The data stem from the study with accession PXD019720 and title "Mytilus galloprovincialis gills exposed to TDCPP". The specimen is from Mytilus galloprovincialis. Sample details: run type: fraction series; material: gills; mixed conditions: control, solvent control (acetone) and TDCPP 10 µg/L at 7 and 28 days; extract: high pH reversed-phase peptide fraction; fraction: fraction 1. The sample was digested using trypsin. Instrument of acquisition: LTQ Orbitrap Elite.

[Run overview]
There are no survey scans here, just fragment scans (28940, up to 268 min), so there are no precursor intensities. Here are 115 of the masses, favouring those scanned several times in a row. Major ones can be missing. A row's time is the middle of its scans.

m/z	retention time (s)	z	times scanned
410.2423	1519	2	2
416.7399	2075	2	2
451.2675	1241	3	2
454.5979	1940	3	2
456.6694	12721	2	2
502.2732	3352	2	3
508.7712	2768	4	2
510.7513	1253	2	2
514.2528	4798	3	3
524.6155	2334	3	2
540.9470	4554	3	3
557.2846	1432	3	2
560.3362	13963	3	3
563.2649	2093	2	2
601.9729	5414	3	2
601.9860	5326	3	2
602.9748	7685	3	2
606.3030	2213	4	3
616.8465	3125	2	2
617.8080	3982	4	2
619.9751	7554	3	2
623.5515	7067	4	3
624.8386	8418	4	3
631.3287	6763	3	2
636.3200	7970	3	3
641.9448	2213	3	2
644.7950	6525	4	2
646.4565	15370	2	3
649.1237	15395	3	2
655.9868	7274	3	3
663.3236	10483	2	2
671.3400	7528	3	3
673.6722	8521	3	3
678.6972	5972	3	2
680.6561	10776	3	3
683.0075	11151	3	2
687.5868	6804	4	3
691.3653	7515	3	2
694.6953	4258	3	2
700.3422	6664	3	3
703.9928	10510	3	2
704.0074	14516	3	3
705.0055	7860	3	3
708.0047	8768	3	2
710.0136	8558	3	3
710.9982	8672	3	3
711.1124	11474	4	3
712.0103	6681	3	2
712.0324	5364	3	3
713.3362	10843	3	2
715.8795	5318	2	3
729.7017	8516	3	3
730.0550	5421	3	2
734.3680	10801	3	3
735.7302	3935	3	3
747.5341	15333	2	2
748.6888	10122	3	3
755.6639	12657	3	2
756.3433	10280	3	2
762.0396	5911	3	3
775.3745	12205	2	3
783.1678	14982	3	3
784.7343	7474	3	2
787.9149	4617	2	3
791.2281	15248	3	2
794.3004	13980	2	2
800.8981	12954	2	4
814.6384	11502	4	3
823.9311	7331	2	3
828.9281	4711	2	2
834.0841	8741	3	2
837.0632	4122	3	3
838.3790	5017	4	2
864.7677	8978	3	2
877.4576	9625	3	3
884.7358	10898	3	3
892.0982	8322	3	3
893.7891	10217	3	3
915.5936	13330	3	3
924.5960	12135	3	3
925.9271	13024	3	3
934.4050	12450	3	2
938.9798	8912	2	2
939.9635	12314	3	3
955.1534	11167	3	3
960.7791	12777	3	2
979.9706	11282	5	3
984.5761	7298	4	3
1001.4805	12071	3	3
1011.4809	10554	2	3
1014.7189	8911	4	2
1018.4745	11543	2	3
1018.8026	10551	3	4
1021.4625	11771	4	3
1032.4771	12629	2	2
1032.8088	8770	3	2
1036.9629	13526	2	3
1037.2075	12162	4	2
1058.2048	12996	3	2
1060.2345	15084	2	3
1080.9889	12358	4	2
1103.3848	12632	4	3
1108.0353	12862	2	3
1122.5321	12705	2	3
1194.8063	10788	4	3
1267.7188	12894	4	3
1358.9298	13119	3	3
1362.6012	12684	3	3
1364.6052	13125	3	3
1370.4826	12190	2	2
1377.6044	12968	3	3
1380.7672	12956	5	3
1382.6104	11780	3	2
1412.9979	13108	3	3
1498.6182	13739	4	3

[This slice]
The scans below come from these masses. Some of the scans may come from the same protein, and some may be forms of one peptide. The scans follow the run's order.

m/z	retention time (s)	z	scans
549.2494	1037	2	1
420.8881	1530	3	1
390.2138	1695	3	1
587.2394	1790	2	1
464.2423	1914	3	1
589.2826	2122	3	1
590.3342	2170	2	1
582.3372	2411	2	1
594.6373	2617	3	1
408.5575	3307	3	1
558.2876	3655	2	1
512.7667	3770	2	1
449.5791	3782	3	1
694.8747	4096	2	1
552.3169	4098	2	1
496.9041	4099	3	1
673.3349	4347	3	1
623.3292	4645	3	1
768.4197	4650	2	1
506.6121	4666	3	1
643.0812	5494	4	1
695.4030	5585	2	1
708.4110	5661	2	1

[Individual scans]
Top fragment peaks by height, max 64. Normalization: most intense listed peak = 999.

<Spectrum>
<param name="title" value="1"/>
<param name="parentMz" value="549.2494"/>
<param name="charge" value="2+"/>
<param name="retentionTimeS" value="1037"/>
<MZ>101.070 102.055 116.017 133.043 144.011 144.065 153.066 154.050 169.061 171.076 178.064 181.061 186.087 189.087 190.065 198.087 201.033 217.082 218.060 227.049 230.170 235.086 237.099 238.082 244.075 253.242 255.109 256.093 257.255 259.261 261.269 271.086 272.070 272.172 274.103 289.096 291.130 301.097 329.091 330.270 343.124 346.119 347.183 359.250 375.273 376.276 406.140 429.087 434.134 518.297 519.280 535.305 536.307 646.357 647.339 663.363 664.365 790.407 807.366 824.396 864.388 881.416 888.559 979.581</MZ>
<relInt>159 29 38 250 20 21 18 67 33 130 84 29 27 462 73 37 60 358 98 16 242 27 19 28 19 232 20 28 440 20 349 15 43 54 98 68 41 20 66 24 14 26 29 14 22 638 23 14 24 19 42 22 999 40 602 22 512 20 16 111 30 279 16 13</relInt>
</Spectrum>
Annotated peaks:
y1+: 376.276
y2+: 536.307
y3+: 664.365
y4+: 824.396
y5+: 881.416
b2+: 217.082
b3+: 274.103
b4+: 434.134
y1-NH3+: 359.250
y2-H2O+: 518.297
y2-NH3+: 519.280
y3-H2O+: 646.357
y3-NH3+: 647.339
y4-NH3+: 807.366
y5-NH3+: 864.388
b3-H2O+: 256.093
a2+: 189.087
a4+: 406.140
GC[Carbamidomethyl]-CO internal: 190.065
GC[Carbamidomethyl] internal: 218.060
C[Carbamidomethyl]Q internal: 289.096
GC[Carbamidomethyl]Q internal: 346.119
Q immonium: 101.070
E immonium: 102.055
C(cam) immonium: 133.043
whole tag: 230.170
Sequences that fit:
1. SEGC[Carbamidomethyl]QC[Carbamidomethyl]K[TMT6plex] | high, 98%
Source protein: Uncharacterized protein (MGAL_10B067132, A0A8B6CJ24)

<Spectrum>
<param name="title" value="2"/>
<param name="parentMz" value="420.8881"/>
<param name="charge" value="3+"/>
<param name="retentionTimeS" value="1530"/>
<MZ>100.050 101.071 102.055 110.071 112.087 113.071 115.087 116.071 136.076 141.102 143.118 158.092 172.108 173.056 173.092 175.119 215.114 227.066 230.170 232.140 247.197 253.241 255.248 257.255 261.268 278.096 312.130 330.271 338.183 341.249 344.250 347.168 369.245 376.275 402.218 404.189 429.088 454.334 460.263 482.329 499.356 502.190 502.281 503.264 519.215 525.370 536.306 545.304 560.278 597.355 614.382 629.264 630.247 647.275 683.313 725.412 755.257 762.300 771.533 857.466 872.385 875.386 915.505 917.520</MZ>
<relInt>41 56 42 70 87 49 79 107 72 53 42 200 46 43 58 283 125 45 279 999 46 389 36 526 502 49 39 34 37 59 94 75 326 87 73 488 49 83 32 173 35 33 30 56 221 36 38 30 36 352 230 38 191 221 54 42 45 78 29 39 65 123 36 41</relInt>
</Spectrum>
Annotated peaks:
y1+: 175.119
y2+: 232.140
y3+: 347.168
y4+: 404.189
y5+: 519.215
y6+: 647.275
y7+: 762.300
y8+: 875.386
b2+: 499.356
b3+: 614.382
b5+: 857.466
y1-NH3+: 158.092
y2-NH3+: 215.114
y5-NH3+: 502.190
y6-H2O+: 629.264
y6-NH3+: 630.247
b2-NH3+: 482.329
b3-NH3+: 597.355
b4-NH3+: 725.412
N[Deamidated]G internal: 173.056
Q immonium: 101.071
R-NH3 immonium: 112.087
whole tag: 230.170
Sequences that fit:
1. [TMT6plex]-RLDQN[Deamidated]GDGR | high, 99%
Source protein: EF-hand domain-containing protein (MGAL_10B022822, A0A8B6HUJ9)

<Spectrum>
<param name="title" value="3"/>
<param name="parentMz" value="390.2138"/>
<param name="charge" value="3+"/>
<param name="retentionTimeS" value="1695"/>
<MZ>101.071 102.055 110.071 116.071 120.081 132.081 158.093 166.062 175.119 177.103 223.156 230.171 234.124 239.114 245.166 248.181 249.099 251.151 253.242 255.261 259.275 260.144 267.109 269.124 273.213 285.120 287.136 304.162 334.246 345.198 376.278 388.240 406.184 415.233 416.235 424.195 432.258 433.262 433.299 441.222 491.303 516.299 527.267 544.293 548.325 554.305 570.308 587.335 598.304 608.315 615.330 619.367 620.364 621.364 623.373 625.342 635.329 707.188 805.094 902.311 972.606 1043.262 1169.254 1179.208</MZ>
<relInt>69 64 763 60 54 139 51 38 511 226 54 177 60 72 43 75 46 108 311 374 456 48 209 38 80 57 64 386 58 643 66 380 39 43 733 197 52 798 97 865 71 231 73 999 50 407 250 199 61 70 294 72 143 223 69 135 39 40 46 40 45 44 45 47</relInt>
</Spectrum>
Annotated peaks:
y1+: 175.119
y2+: 304.162
y3+: 441.222
y4+: 554.305
y5+: 625.342
b1+: 345.198
b2+: 416.235
b3+: 544.293
b4+: 615.330
y1-NH3+: 158.093
y2-NH3+: 287.136
y3-NH3+: 424.195
y5-NH3+: 608.315
b3-NH3+: 527.267
b4-NH3+: 598.304
a2+: 388.240
a3+: 516.299
a4+: 587.335
LH-CO internal: 223.156
HE-CO internal: 239.114
HE-H2O internal: 249.099
LH internal: 251.151
HE internal: 267.109
Q immonium: 101.071
E immonium: 102.055
H immonium: 110.071
whole tag: 230.171
Sequences that fit:
1. [TMT6plex]-DAQALHER | high, 99%
Source protein: Uncharacterized protein (MGAL_10B032182, A0A8B6E3G5)

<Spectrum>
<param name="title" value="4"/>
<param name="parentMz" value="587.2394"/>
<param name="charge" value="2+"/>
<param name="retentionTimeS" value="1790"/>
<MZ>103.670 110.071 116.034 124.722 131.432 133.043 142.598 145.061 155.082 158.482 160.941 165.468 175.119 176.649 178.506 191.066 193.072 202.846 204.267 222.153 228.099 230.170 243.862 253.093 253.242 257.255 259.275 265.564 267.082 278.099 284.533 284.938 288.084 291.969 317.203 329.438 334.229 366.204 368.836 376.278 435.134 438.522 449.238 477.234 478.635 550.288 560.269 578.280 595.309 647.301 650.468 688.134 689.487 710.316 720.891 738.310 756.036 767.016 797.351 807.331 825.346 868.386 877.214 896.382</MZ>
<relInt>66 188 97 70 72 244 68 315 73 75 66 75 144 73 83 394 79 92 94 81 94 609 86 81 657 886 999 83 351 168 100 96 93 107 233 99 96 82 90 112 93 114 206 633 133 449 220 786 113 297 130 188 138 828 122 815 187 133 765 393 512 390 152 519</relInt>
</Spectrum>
Annotated peaks:
y2+: 191.066
y3+: 278.099
b1+: 317.203
b2+: 477.234
b3+: 578.280
b4+: 738.310
b5+: 825.346
b6+: 896.382
y1-H2O+: 116.034
b3-H2O+: 560.269
b5-H2O+: 807.331
a2+: 449.238
a3+: 550.288
a4+: 710.316
a5+: 797.351
a6+: 868.386
C(cam) immonium: 133.043
whole tag: 230.170
Sequences that fit:
1. [TMT6plex]-SC[Carbamidomethyl]TC[Carbamidomethyl]SASGD | high, 99%
Source protein: Uncharacterized protein (MGAL_10B067132, A0A8B6CJ24)

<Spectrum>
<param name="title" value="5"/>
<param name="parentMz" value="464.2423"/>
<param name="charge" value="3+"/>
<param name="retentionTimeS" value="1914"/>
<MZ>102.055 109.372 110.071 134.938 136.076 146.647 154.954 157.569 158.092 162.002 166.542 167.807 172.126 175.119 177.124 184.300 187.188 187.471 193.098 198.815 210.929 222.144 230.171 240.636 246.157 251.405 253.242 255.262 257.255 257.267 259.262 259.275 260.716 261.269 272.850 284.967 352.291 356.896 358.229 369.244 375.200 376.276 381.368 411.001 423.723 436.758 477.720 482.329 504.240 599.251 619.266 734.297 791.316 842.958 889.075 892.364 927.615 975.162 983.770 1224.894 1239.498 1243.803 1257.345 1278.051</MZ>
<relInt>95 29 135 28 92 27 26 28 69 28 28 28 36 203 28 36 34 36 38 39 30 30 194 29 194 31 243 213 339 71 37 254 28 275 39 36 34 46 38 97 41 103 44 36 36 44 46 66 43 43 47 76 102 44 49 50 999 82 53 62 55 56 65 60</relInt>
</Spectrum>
Annotated peaks:
y1+: 175.119
y2+: 246.157
y3+: 375.200
y4+: 504.240
y5+: 619.266
y6+: 734.297
y7+: 791.316
y8+: 892.364
y1-NH3+: 158.092
b2-NH3+: 482.329
E immonium: 102.055
whole tag: 230.171
Sequences that fit:
1. [TMT6plex]-RLTGDDEEAR | high, 99%
Source protein: Proline iminopeptidase (MGAL_10B006652, A0A8B6FIV8)

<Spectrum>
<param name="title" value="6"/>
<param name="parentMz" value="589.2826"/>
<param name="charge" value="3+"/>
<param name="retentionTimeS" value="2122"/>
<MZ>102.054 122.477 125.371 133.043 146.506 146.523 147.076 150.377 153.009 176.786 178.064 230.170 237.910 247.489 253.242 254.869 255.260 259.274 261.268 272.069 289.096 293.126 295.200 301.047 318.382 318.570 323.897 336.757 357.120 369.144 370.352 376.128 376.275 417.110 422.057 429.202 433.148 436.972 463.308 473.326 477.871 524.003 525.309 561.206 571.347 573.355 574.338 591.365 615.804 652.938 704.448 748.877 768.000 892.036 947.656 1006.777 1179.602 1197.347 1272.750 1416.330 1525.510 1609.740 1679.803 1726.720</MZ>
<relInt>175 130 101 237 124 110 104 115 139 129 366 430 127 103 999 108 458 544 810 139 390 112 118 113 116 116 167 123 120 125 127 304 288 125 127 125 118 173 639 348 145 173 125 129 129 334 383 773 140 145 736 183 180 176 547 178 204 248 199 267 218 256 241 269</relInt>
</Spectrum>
Annotated peaks:
y1+: 376.275
y2+: 463.308
y3+: 591.365
y4+: 704.448
b2+: 289.096
b3+: 376.128
b4+: 433.148
b5+: 561.206
y3-H2O+: 573.355
y3-NH3+: 574.338
b2-NH3+: 272.069
a1+: 133.043
E immonium: 102.054
whole tag: 230.170
Sequences that fit:
1. C[Carbamidomethyl]QSGQSNNGELQSK[TMT6plex] | high, 99%
Source protein: Putative C1q domain containing protein MgC1q11 (MgC1q11, F0V448)

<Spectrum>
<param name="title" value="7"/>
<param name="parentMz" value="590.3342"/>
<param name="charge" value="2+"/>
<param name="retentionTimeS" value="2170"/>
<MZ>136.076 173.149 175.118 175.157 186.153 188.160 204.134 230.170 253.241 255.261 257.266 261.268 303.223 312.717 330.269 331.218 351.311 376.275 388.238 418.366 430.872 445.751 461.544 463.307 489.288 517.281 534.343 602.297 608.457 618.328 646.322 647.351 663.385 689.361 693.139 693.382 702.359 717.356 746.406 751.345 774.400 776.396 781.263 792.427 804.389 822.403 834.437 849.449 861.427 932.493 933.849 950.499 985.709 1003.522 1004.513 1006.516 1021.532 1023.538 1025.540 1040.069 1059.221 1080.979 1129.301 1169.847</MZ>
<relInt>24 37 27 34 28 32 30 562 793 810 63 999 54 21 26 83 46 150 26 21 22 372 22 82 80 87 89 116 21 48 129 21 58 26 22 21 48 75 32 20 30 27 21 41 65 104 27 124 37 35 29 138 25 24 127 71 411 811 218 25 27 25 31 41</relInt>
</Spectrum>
Annotated peaks:
y1+: 376.275
y2+: 463.307
y3+: 534.343
y4+: 663.385
y5+: 792.427
y6+: 849.449
b1+: 331.218
b2+: 388.238
b3+: 517.281
b4+: 646.322
b5+: 717.356
b6+: 804.389
a1+: 303.223
a3+: 489.288
a4+: 618.328
a5+: 689.361
a6+: 776.396
whole tag: 230.170
Sequences that fit:
1. [TMT6plex]-TGEEASK[TMT6plex] | fairly high, 90%
Source protein: Eukaryotic translation initiation factor 3 subunit C (MGAL_10B020145, A0A8B6D4L3)

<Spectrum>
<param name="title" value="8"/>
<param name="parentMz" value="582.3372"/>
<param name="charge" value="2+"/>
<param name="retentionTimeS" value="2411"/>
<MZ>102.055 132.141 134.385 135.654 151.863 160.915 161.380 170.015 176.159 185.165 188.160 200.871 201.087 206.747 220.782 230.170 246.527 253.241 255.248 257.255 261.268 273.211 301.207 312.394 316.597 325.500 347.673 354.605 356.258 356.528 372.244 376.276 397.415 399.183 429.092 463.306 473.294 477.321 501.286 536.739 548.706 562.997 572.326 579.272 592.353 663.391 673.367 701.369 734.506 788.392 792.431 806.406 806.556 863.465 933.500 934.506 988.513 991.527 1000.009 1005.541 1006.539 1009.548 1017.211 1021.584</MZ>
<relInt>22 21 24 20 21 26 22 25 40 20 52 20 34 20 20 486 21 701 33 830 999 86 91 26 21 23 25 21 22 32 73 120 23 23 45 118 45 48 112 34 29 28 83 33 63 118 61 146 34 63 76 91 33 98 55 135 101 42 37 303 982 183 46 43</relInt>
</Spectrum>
Annotated peaks:
y1+: 376.276
y2+: 463.306
y3+: 592.353
y4+: 663.391
y5+: 792.431
y6+: 863.465
b1+: 301.207
b2+: 372.244
b3+: 501.286
b4+: 572.326
b5+: 701.369
b6+: 788.392
a1+: 273.211
a3+: 473.294
a5+: 673.367
E immonium: 102.055
whole tag: 230.170
Sequences that fit:
1. [TMT6plex]-AAEAESK[TMT6plex] | high, 99%
Source protein: Metastasis-associated protein MTA (MGAL_10B092860, A0A8B6DSR0)

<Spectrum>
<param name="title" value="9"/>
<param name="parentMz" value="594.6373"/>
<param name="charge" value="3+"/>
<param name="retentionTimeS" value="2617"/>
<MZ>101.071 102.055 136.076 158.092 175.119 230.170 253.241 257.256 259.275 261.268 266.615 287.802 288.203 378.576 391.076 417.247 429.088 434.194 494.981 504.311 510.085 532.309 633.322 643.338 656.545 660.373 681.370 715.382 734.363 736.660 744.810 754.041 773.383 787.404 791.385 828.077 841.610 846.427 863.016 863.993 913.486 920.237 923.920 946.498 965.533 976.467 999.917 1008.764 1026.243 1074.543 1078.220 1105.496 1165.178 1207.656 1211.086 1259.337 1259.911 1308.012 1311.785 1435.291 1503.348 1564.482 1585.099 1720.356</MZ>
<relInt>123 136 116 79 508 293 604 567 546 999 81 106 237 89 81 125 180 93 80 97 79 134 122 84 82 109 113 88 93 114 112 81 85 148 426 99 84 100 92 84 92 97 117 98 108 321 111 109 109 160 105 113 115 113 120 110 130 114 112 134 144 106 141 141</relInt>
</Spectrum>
Annotated peaks:
y1+: 175.119
y2+: 288.203
y3+: 417.247
y5+: 633.322
y6+: 734.363
y7+: 791.385
y9+: 976.467
y10+: 1105.496
y1-NH3+: 158.092
y7-H2O+: 773.383
b2-NH3+: 532.309
b3-NH3+: 660.373
b5-NH3+: 846.427
Q immonium: 101.071
E immonium: 102.055
Y immonium: 136.076
whole tag: 230.170
Sequences that fit:
1. [TMT6plex]-YRQEGQGTSEELR | high, 99%
Source protein: Protein CWC15 (MGAL_10B017151, A0A8B6DKK5)

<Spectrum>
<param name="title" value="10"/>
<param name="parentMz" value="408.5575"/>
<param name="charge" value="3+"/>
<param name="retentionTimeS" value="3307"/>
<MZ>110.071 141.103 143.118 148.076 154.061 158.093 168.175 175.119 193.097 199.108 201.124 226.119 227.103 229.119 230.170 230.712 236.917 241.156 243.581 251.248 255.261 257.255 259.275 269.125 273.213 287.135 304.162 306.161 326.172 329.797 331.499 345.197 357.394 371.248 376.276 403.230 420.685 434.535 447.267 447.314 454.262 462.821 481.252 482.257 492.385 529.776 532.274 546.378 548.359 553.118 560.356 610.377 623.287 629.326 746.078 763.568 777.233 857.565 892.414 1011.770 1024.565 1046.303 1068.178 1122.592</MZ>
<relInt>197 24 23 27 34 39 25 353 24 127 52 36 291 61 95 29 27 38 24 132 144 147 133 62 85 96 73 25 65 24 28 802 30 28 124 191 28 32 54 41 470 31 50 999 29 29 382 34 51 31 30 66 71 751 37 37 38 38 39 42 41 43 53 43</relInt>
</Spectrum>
Annotated peaks:
y1+: 175.119
y2+: 304.162
y3+: 403.230
y4+: 532.274
y5+: 629.326
b1+: 345.197
b2+: 482.257
y1-NH3+: 158.093
y2-NH3+: 287.135
y5-H2O++: 306.161
a2+: 454.262
PE-CO internal: 199.108
EV-CO internal: 201.124
PE internal: 227.103
EV internal: 229.119
PEV internal: 326.172
H immonium: 110.071
whole tag: 230.170
Sequences that fit:
1. [TMT6plex]-DHIPEVER | high, 99%
Source protein: Proline iminopeptidase (MGAL_10B006652, A0A8B6FIV8)

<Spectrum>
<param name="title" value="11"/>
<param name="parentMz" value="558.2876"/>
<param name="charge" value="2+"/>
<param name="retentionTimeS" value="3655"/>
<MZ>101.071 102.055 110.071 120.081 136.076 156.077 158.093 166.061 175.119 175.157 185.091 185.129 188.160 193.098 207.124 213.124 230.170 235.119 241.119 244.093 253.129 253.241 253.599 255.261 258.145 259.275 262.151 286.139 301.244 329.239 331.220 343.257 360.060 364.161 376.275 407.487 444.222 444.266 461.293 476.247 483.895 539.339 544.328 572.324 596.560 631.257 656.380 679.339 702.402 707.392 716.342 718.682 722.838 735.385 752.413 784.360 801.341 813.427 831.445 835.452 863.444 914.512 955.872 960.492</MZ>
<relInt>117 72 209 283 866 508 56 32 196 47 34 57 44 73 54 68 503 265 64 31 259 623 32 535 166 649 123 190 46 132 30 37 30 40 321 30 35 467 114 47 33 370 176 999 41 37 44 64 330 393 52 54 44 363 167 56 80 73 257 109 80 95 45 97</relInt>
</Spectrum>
Annotated peaks:
y1+: 156.077
y2+: 253.129
b1+: 329.239
b2+: 444.266
b3+: 572.324
b4+: 735.385
b5+: 863.444
b6+: 960.492
y2-H2O+: 235.119
y3-NH3+: 364.161
a1+: 301.244
a3+: 544.328
a4+: 707.392
a5+: 835.452
Q immonium: 101.071
H immonium: 110.071
Y immonium: 136.076
whole tag: 230.170
Sequences that fit:
1. [TMT6plex]-VDQYQPH | fairly high, 95%
Source protein: Sperm-associated antigen 6 (MGAL_10B072896, A0A8B6GL71)

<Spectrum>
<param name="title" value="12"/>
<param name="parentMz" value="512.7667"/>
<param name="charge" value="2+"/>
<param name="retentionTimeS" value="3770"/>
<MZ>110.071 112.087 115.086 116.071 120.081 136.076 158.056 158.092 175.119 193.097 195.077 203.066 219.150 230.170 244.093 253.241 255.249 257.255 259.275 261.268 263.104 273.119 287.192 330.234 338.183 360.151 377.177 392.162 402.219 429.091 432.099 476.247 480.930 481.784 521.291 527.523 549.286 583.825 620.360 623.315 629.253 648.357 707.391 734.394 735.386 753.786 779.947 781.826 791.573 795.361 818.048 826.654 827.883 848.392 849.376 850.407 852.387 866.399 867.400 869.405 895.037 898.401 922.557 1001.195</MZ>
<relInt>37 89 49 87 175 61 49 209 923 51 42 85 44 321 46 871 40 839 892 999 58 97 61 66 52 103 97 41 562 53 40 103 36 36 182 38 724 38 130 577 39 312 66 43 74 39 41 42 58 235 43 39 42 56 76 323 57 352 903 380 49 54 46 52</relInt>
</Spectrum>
Annotated peaks:
y1+: 175.119
y3+: 377.177
y4+: 476.247
y5+: 623.315
b1+: 287.192
b2+: 402.219
b3+: 549.286
b4+: 648.357
b5+: 735.386
b6+: 850.407
y1-NH3+: 158.092
y2-NH3+: 273.119
y3-NH3+: 360.151
a3+: 521.291
a4+: 620.360
a5+: 707.391
R-NH3 immonium: 112.087
F immonium: 120.081
whole tag: 230.170
Sequences that fit:
1. [TMT6plex]-GDFVSDR | high, 99%
Source protein: carbonyl reductase (NADPH) (MGAL_10B076984, A0A8B6HLT3)

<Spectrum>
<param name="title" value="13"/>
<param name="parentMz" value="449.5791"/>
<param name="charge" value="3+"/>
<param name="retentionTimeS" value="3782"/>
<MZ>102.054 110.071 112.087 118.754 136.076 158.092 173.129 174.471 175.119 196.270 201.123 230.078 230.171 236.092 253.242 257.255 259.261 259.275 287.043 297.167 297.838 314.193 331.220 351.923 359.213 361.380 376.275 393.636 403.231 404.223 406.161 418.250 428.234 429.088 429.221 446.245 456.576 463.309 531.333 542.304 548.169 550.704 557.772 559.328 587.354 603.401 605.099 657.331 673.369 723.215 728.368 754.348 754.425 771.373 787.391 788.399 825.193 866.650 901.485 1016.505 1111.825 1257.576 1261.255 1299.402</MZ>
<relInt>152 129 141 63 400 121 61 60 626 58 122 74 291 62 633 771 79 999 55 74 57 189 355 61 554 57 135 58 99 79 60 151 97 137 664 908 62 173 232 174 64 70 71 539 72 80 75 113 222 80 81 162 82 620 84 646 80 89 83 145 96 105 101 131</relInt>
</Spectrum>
Annotated peaks:
y1+: 175.119
y2+: 331.220
b1+: 359.213
b2+: 446.245
b3+: 559.328
b4+: 673.369
b5+: 788.399
b6+: 901.485
b7+: 1016.505
y1-NH3+: 158.092
y2-NH3+: 314.193
y3-NH3+: 429.221
y4-NH3+: 542.304
y5-NH3+: 657.331
b2-H2O+: 428.234
b5-NH3+: 771.373
a2+: 418.250
a3+: 531.333
SL-CO internal: 173.129
SL internal: 201.123
ND internal: 230.078
E immonium: 102.054
R-NH3 immonium: 112.087
whole tag: 230.171
Sequences that fit:
1. [TMT6plex]-ESLNDLDRR | high, 99%
Source protein: Dystonin (MGAL_10B005240, A0A8B6H9N8)

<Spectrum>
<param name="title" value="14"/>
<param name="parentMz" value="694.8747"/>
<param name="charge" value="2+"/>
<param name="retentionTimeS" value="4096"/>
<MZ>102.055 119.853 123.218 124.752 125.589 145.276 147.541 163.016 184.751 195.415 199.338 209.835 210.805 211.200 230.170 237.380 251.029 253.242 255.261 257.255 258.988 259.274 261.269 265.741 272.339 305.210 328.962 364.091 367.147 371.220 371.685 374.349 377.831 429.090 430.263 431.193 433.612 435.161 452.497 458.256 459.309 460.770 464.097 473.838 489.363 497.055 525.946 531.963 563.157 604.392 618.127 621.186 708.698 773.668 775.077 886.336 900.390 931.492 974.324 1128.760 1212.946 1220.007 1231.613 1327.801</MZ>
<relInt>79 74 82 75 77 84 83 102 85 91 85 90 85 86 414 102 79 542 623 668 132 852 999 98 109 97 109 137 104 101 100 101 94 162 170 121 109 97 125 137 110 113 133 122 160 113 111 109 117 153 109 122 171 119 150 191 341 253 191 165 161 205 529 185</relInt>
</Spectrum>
Annotated peaks: none
Sequences that fit: no confident match

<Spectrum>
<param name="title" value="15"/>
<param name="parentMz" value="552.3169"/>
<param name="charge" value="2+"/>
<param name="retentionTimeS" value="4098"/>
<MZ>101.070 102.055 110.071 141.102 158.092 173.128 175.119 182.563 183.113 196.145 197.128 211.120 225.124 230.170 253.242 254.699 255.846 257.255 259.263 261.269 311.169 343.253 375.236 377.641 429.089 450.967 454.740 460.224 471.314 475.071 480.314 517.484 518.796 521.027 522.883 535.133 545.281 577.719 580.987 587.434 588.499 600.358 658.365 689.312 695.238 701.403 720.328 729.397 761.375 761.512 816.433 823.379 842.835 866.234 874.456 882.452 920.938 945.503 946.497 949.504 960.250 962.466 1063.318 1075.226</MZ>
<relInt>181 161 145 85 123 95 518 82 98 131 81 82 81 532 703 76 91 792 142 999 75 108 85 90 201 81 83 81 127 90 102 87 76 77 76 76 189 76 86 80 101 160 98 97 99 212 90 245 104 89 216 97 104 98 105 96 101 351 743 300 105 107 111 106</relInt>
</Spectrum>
Annotated peaks:
y1+: 175.119
y3+: 375.236
y6+: 761.375
b1+: 343.253
b2+: 471.314
b3+: 600.358
b4+: 729.397
b5+: 816.433
y1-NH3+: 158.092
a4+: 701.403
Q immonium: 101.070
E immonium: 102.055
whole tag: 230.170
Sequences that fit:
1. [TMT6plex]-IQEESLR | medium, 65%
Source protein: Eukaryotic translation initiation factor 3 subunit C (MGAL_10B020145, A0A8B6D4L3), if the peptide is right

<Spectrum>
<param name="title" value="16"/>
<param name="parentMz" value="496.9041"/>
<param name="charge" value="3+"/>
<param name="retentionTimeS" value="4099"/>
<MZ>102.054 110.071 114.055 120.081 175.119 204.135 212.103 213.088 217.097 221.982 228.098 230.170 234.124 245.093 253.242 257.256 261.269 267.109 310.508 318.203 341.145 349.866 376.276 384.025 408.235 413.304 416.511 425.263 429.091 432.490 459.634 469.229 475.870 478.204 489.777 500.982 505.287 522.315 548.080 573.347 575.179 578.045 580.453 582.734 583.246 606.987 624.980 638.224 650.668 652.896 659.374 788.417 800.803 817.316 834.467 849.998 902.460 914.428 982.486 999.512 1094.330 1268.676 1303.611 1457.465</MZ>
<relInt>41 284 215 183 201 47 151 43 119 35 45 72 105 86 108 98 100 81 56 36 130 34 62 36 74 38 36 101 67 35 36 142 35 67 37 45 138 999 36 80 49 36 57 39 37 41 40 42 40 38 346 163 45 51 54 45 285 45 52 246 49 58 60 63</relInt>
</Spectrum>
Annotated peaks:
y1+: 175.119
y3+: 425.263
y4+: 522.315
y5+: 659.374
y6+: 788.417
y7+: 902.460
y8+: 999.512
b1+: 114.055
b2+: 228.098
y3-NH3+: 408.235
y4-NH3+: 505.287
y8-NH3+: 982.486
PN internal: 212.103
DP internal: 213.088
EH internal: 267.109
PNE internal: 341.145
PNEH internal: 478.204
E immonium: 102.054
H immonium: 110.071
F immonium: 120.081
Sequences that fit:
1. [Acetyl]-ANFDPNEHPHIR | high, 99%
Source protein: Galactose-1-phosphate uridylyltransferase (MGAL_10B041103, A0A8B6DZX4)

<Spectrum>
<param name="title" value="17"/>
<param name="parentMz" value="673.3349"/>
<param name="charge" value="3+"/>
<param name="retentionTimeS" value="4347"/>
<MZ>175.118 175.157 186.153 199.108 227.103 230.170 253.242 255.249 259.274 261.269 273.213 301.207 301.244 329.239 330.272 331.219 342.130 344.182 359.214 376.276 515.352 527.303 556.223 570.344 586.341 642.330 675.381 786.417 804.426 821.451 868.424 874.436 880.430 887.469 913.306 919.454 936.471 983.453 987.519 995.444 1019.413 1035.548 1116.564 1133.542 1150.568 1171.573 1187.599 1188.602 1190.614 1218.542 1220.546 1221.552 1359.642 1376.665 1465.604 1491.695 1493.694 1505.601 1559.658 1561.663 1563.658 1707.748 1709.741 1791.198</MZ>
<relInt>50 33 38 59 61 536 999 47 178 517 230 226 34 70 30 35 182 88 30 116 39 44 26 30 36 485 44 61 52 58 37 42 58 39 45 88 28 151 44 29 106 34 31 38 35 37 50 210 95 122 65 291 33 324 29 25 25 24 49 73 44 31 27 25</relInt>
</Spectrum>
Annotated peaks:
y1+: 376.276
y4+: 821.451
y5+: 936.471
y6+: 1035.548
y7+: 1150.568
y9+: 1376.665
y10+: 1491.695
b1+: 301.207
b3+: 527.303
b4+: 642.330
b6+: 868.424
b7+: 983.453
y2-NH3+: 515.352
y3-NH3+: 675.381
y4-NH3+: 804.426
y5-NH3+: 919.454
y7-NH3+: 1133.542
y9-NH3+: 1359.642
a1+: 273.213
PED internal: 342.130
PEDVD internal: 556.223
whole tag: 230.170
Sequences that fit:
1. [TMT6plex]-APEDPEDVDEC[Carbamidomethyl]RK[TMT6plex] | high, 99%
Source protein: Uncharacterized protein (MGAL_10B067132, A0A8B6CJ24)
Probable second peptide in the scan: [TMT6plex]-ELNAETVANR (2+), giving y1+ 175.118, b3+ 586.341, b5+ 786.417, y8+ 874.436, b6+ 887.469, y9+ 987.519

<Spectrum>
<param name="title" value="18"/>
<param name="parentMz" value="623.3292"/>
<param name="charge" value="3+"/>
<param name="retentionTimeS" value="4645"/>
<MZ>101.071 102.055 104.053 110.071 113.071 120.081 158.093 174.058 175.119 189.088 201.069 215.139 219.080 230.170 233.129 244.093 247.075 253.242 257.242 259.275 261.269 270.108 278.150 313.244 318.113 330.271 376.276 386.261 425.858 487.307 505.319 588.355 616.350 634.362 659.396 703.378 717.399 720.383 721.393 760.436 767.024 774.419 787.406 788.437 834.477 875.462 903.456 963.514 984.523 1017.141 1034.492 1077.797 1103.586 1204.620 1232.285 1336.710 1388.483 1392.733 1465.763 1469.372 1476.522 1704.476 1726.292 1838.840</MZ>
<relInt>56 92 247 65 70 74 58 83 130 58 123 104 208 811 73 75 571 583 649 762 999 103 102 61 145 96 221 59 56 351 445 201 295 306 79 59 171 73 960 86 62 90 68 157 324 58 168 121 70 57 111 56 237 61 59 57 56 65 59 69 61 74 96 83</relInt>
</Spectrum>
Annotated peaks:
y1+: 376.276
y2+: 505.319
y3+: 634.362
y4+: 721.393
y5+: 834.477
y6+: 963.514
b2+: 247.075
b3+: 318.113
y2-H2O+: 487.307
y3-H2O+: 616.350
y4-H2O+: 703.378
a2+: 219.080
TEK[TMT6plex] internal: 588.355
ATEK[TMT6plex] internal: 659.396
TEK[TMT6plex]E internal: 717.399
E immonium: 102.055
M immonium: 104.053
whole tag: 230.170
Sequences that fit:
1. MDATEK[TMT6plex]ELSEEK[TMT6plex] | high, 99%
Source protein: Malate dehydrogenase (MGAL_10B049307, Q3S892)

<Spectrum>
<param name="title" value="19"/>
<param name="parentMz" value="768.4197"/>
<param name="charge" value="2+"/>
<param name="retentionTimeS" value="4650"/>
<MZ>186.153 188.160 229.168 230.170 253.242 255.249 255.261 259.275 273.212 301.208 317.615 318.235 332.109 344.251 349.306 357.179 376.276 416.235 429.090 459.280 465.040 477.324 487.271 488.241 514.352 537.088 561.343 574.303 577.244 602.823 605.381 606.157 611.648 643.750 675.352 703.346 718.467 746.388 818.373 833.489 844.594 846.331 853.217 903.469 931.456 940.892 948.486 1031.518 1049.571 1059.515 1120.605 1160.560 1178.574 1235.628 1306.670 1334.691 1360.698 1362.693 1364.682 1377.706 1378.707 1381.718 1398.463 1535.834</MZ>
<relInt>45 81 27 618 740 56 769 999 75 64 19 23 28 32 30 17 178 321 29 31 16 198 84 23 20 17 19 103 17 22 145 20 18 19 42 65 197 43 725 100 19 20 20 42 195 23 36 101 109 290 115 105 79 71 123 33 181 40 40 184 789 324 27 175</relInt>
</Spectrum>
Annotated peaks:
y1+: 376.276
y2+: 477.324
y3+: 605.381
y4+: 718.467
y5+: 833.489
y7+: 1049.571
y8+: 1120.605
y9+: 1235.628
b1+: 301.208
b2+: 416.235
b3+: 487.271
b4+: 574.303
b5+: 703.346
b6+: 818.373
b7+: 931.456
b8+: 1059.515
b9+: 1160.560
a1+: 273.212
a3+: 459.280
a5+: 675.352
a8+: 1031.518
precursor+: 1535.834
SED internal: 332.109
DLQ internal: 357.179
whole tag: 230.170
Sequences that fit:
1. [TMT6plex]-ADASEDLQTK[TMT6plex] | high, 99%
Source protein: Sperm-associated antigen 6 (MGAL_10B072896, A0A8B6GL71)

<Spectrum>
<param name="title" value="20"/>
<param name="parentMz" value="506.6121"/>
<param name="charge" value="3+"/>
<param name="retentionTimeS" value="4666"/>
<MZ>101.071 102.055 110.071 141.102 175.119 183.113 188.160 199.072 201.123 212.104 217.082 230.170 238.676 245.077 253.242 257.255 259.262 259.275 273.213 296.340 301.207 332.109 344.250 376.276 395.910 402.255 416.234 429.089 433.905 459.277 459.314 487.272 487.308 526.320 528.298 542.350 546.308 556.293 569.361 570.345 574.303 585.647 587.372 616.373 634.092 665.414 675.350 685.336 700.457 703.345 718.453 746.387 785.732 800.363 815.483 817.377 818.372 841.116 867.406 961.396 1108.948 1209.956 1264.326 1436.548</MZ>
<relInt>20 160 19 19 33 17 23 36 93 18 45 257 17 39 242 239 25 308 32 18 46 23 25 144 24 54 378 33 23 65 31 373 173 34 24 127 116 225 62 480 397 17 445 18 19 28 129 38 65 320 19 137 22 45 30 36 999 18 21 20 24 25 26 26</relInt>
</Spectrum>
Compared with scan 19, the neutral mass is about 18.01 Da lighter. Shared peaks include that scan's b1+, b2+, b3+, b4+, b5+, b6+ and y1+. Moved by the same mass: that scan's y2+ to 459.314, y3+ to 587.372, y4+ to 700.457, y5+ to 815.483.
Annotated peaks:
y1+: 376.276
y2+: 459.314
y3+: 587.372
y4+: 700.457
y5+: 815.483
b1+: 301.207
b2+: 416.234
b3+: 487.272
b4+: 574.303
b5+: 703.345
b6+: 818.372
y3-H2O+: 569.361
y3-NH3+: 570.345
b4-H2O+: 556.293
b5-H2O+: 685.336
b6-H2O+: 800.363
a1+: 273.213
a3+: 459.277
a4+: 546.308
a5+: 675.350
SE-H2O internal: 199.072
QT[Dehydrated] internal: 212.104
SE internal: 217.082
ED internal: 245.077
SED internal: 332.109
Q immonium: 101.071
E immonium: 102.055
whole tag: 230.170
Sequences that fit:
1. [TMT6plex]-ADASEDLQT[Dehydrated]K[TMT6plex] | fairly high, 90%
Source protein: Sperm-associated antigen 6 (MGAL_10B072896, A0A8B6GL71)

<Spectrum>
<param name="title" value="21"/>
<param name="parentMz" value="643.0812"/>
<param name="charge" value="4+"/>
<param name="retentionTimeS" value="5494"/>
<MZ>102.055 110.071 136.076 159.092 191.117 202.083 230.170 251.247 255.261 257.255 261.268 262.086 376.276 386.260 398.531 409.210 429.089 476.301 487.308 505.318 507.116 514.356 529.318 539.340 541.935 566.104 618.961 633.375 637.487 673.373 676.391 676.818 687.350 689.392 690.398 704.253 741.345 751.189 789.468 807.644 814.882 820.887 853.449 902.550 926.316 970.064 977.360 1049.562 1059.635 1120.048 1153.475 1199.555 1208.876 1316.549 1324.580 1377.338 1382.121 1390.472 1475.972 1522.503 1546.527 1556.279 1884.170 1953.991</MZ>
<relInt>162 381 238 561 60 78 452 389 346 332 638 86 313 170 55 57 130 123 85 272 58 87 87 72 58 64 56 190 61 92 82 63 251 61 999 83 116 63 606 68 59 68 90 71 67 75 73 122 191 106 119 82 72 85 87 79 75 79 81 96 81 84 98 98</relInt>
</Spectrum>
Annotated peaks:
y1+: 376.276
y2+: 505.318
y3+: 633.375
y4+: 690.398
y5+: 789.468
y6+: 902.550
b5+: 687.350
b11++: 676.818
b12++: 741.345
y2-H2O+: 487.308
y4-NH3+: 673.373
E immonium: 102.055
H immonium: 110.071
W immonium: 159.092
whole tag: 230.170
Sequences that fit:
1. [TMT6plex]-GEGVDEGRGEHEWIVGQEK[TMT6plex] | high, 99%
Source protein: EH domain-containing protein 1 (MGAL_10B084534, A0A8B6D865)

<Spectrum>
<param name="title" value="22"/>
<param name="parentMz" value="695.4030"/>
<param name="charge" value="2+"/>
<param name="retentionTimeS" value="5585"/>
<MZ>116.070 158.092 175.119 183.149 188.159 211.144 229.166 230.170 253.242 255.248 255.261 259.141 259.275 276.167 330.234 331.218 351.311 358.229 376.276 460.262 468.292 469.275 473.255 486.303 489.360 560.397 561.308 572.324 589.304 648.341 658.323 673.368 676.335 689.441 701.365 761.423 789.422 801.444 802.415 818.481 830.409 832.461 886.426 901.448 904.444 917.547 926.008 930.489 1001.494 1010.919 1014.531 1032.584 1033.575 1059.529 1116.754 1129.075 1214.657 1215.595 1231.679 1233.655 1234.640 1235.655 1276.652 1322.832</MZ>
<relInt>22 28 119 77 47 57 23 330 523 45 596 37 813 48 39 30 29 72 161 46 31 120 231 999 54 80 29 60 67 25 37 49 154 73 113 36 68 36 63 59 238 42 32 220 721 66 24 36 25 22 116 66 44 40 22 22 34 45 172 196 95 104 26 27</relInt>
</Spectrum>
Annotated peaks:
y1+: 376.276
y2+: 489.360
y3+: 560.397
y4+: 689.441
y5+: 818.481
y6+: 917.547
y7+: 1032.584
b1+: 358.229
b2+: 473.255
b3+: 572.324
b4+: 701.365
b5+: 830.409
b6+: 901.448
b7+: 1014.531
a1+: 330.234
a4+: 673.368
a5+: 802.415
whole tag: 230.170
Sequences that fit:
1. [TMT6plex]-QDVEEAIK[TMT6plex] | high, 99%
Source protein: Mitochondrial import receptor subunit TOM70 (MGAL_10B059104, A0A8B6EBS0)
Probable second peptide in the scan: [TMT6plex]-TEESLDPITR (2+), giving y1+ 175.119, y2+ 276.167, b2+ 460.262, y4+ 486.303, b3+ 589.304, b4+ 676.335, b5+ 789.422, y7+ 801.444, b6+ 904.444, y8+ 930.489, b7+ 1001.494, y9+ 1059.529

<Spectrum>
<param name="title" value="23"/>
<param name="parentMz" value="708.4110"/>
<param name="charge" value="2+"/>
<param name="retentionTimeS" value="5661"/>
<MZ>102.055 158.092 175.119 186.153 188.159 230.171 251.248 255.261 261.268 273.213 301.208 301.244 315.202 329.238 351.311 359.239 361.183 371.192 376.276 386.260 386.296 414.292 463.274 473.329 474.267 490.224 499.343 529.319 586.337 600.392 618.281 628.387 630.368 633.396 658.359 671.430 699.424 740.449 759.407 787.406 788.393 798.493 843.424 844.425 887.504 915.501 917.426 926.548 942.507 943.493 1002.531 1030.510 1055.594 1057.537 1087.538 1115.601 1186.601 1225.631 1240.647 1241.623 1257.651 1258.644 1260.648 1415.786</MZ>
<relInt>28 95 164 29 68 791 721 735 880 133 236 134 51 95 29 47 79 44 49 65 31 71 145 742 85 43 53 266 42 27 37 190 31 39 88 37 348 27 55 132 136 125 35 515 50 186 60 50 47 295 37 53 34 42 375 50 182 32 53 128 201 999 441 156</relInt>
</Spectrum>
Annotated peaks:
y1+: 376.276
y2+: 473.329
y6+: 887.504
y7+: 1002.531
b1+: 301.208
b2+: 414.292
b3+: 529.319
b4+: 658.359
b5+: 787.406
b6+: 844.425
b7+: 943.493
y5-H2O+: 740.449
a1+: 273.213
a2+: 386.296
a4+: 630.368
a5+: 759.407
a7+: 915.501
E immonium: 102.055
whole tag: 230.171
Sequences that fit:
1. [TMT6plex]-ALDEEGVPK[TMT6plex] | high, 99%
Source protein: NADPH-dependent FMN reductase-like domain-containing protein (MGAL_10B064152, A0A8B6DJF1)
Probable second peptide in the scan: [TMT6plex]-VGLEAVQEEGR (2+), giving y1+ 175.119, y3+ 361.183, b2+ 386.260, y4+ 490.224, b3+ 499.343, y5+ 618.281, b4+ 628.387, b5+ 699.424, y7+ 788.393, b6+ 798.493, b7+ 926.548, y9+ 1030.510, b8+ 1055.594, y10+ 1087.538

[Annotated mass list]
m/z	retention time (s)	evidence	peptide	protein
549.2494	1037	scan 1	SEGC[Carbamidomethyl]QC[Carbamidomethyl]K[TMT6plex]	Uncharacterized protein (A0A8B6CJ24)
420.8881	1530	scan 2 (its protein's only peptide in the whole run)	[TMT6plex]-RLDQN[Deamidated]GDGR	EF-hand domain-containing protein (A0A8B6HUJ9) (rests on one peptide)
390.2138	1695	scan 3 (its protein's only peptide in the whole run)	[TMT6plex]-DAQALHER	Uncharacterized protein (A0A8B6E3G5) (rests on one peptide)
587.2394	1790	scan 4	[TMT6plex]-SC[Carbamidomethyl]TC[Carbamidomethyl]SASGD	Uncharacterized protein (A0A8B6CJ24)
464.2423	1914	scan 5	[TMT6plex]-RLTGDDEEAR	Proline iminopeptidase (A0A8B6FIV8)
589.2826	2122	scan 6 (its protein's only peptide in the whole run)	C[Carbamidomethyl]QSGQSNNGELQSK[TMT6plex]	MgC1q11 (rests on one peptide)
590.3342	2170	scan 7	[TMT6plex]-TGEEASK[TMT6plex]	Eukaryotic translation initiation factor 3 subunit C (A0A8B6D4L3)
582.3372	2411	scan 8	[TMT6plex]-AAEAESK[TMT6plex]	Metastasis-associated protein MTA (A0A8B6DSR0)
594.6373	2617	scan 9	[TMT6plex]-YRQEGQGTSEELR	Protein CWC15 (A0A8B6DKK5)
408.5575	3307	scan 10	[TMT6plex]-DHIPEVER	Proline iminopeptidase (A0A8B6FIV8)
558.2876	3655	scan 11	[TMT6plex]-VDQYQPH	Sperm-associated antigen 6 (A0A8B6GL71)
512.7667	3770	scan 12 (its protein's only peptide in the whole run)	[TMT6plex]-GDFVSDR	carbonyl reductase (NADPH) (A0A8B6HLT3) (rests on one peptide)
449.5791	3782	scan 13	[TMT6plex]-ESLNDLDRR	Dystonin (A0A8B6H9N8)
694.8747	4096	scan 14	unknown	-
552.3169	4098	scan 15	[TMT6plex]-IQEESLR (uncertain)	Eukaryotic translation initiation factor 3 subunit C (A0A8B6D4L3), if the peptide is right
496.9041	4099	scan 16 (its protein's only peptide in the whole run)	[Acetyl]-ANFDPNEHPHIR	Galactose-1-phosphate uridylyltransferase (A0A8B6DZX4) (rests on one peptide)
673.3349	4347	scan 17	[TMT6plex]-APEDPEDVDEC[Carbamidomethyl]RK[TMT6plex]	Uncharacterized protein (A0A8B6CJ24)
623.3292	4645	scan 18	MDATEK[TMT6plex]ELSEEK[TMT6plex]	Malate dehydrogenase (Q3S892)
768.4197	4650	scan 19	[TMT6plex]-ADASEDLQTK[TMT6plex]	Sperm-associated antigen 6 (A0A8B6GL71)
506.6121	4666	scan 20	[TMT6plex]-ADASEDLQT[Dehydrated]K[TMT6plex]	Sperm-associated antigen 6 (A0A8B6GL71)
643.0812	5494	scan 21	[TMT6plex]-GEGVDEGRGEHEWIVGQEK[TMT6plex]	EH domain-containing protein 1 (A0A8B6D865)
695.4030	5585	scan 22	[TMT6plex]-QDVEEAIK[TMT6plex]	Mitochondrial import receptor subunit TOM70 (A0A8B6EBS0)
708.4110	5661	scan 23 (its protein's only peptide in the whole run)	[TMT6plex]-ALDEEGVPK[TMT6plex]	NADPH-dependent FMN reductase-like domain-containing protein (A0A8B6DJF1) (rests on one peptide)

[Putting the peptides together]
- Scans 1, 4 and 17: 3 peptides of Uncharacterized protein (MGAL_10B067132, A0A8B6CJ24). These scans cover residues 119-127, 430-436 and 528-540 of its 736 residues.
- Scans 5 and 10: 2 peptides of Proline iminopeptidase (MGAL_10B006652, A0A8B6FIV8). These scans cover residues 167-174 and 184-193 of its 318 residues.
- Scans 11, 19 and 20: 2 peptides of Sperm-associated antigen 6 (MGAL_10B072896, A0A8B6GL71). These scans cover residues 390-399 and 501-507 of its 507 residues.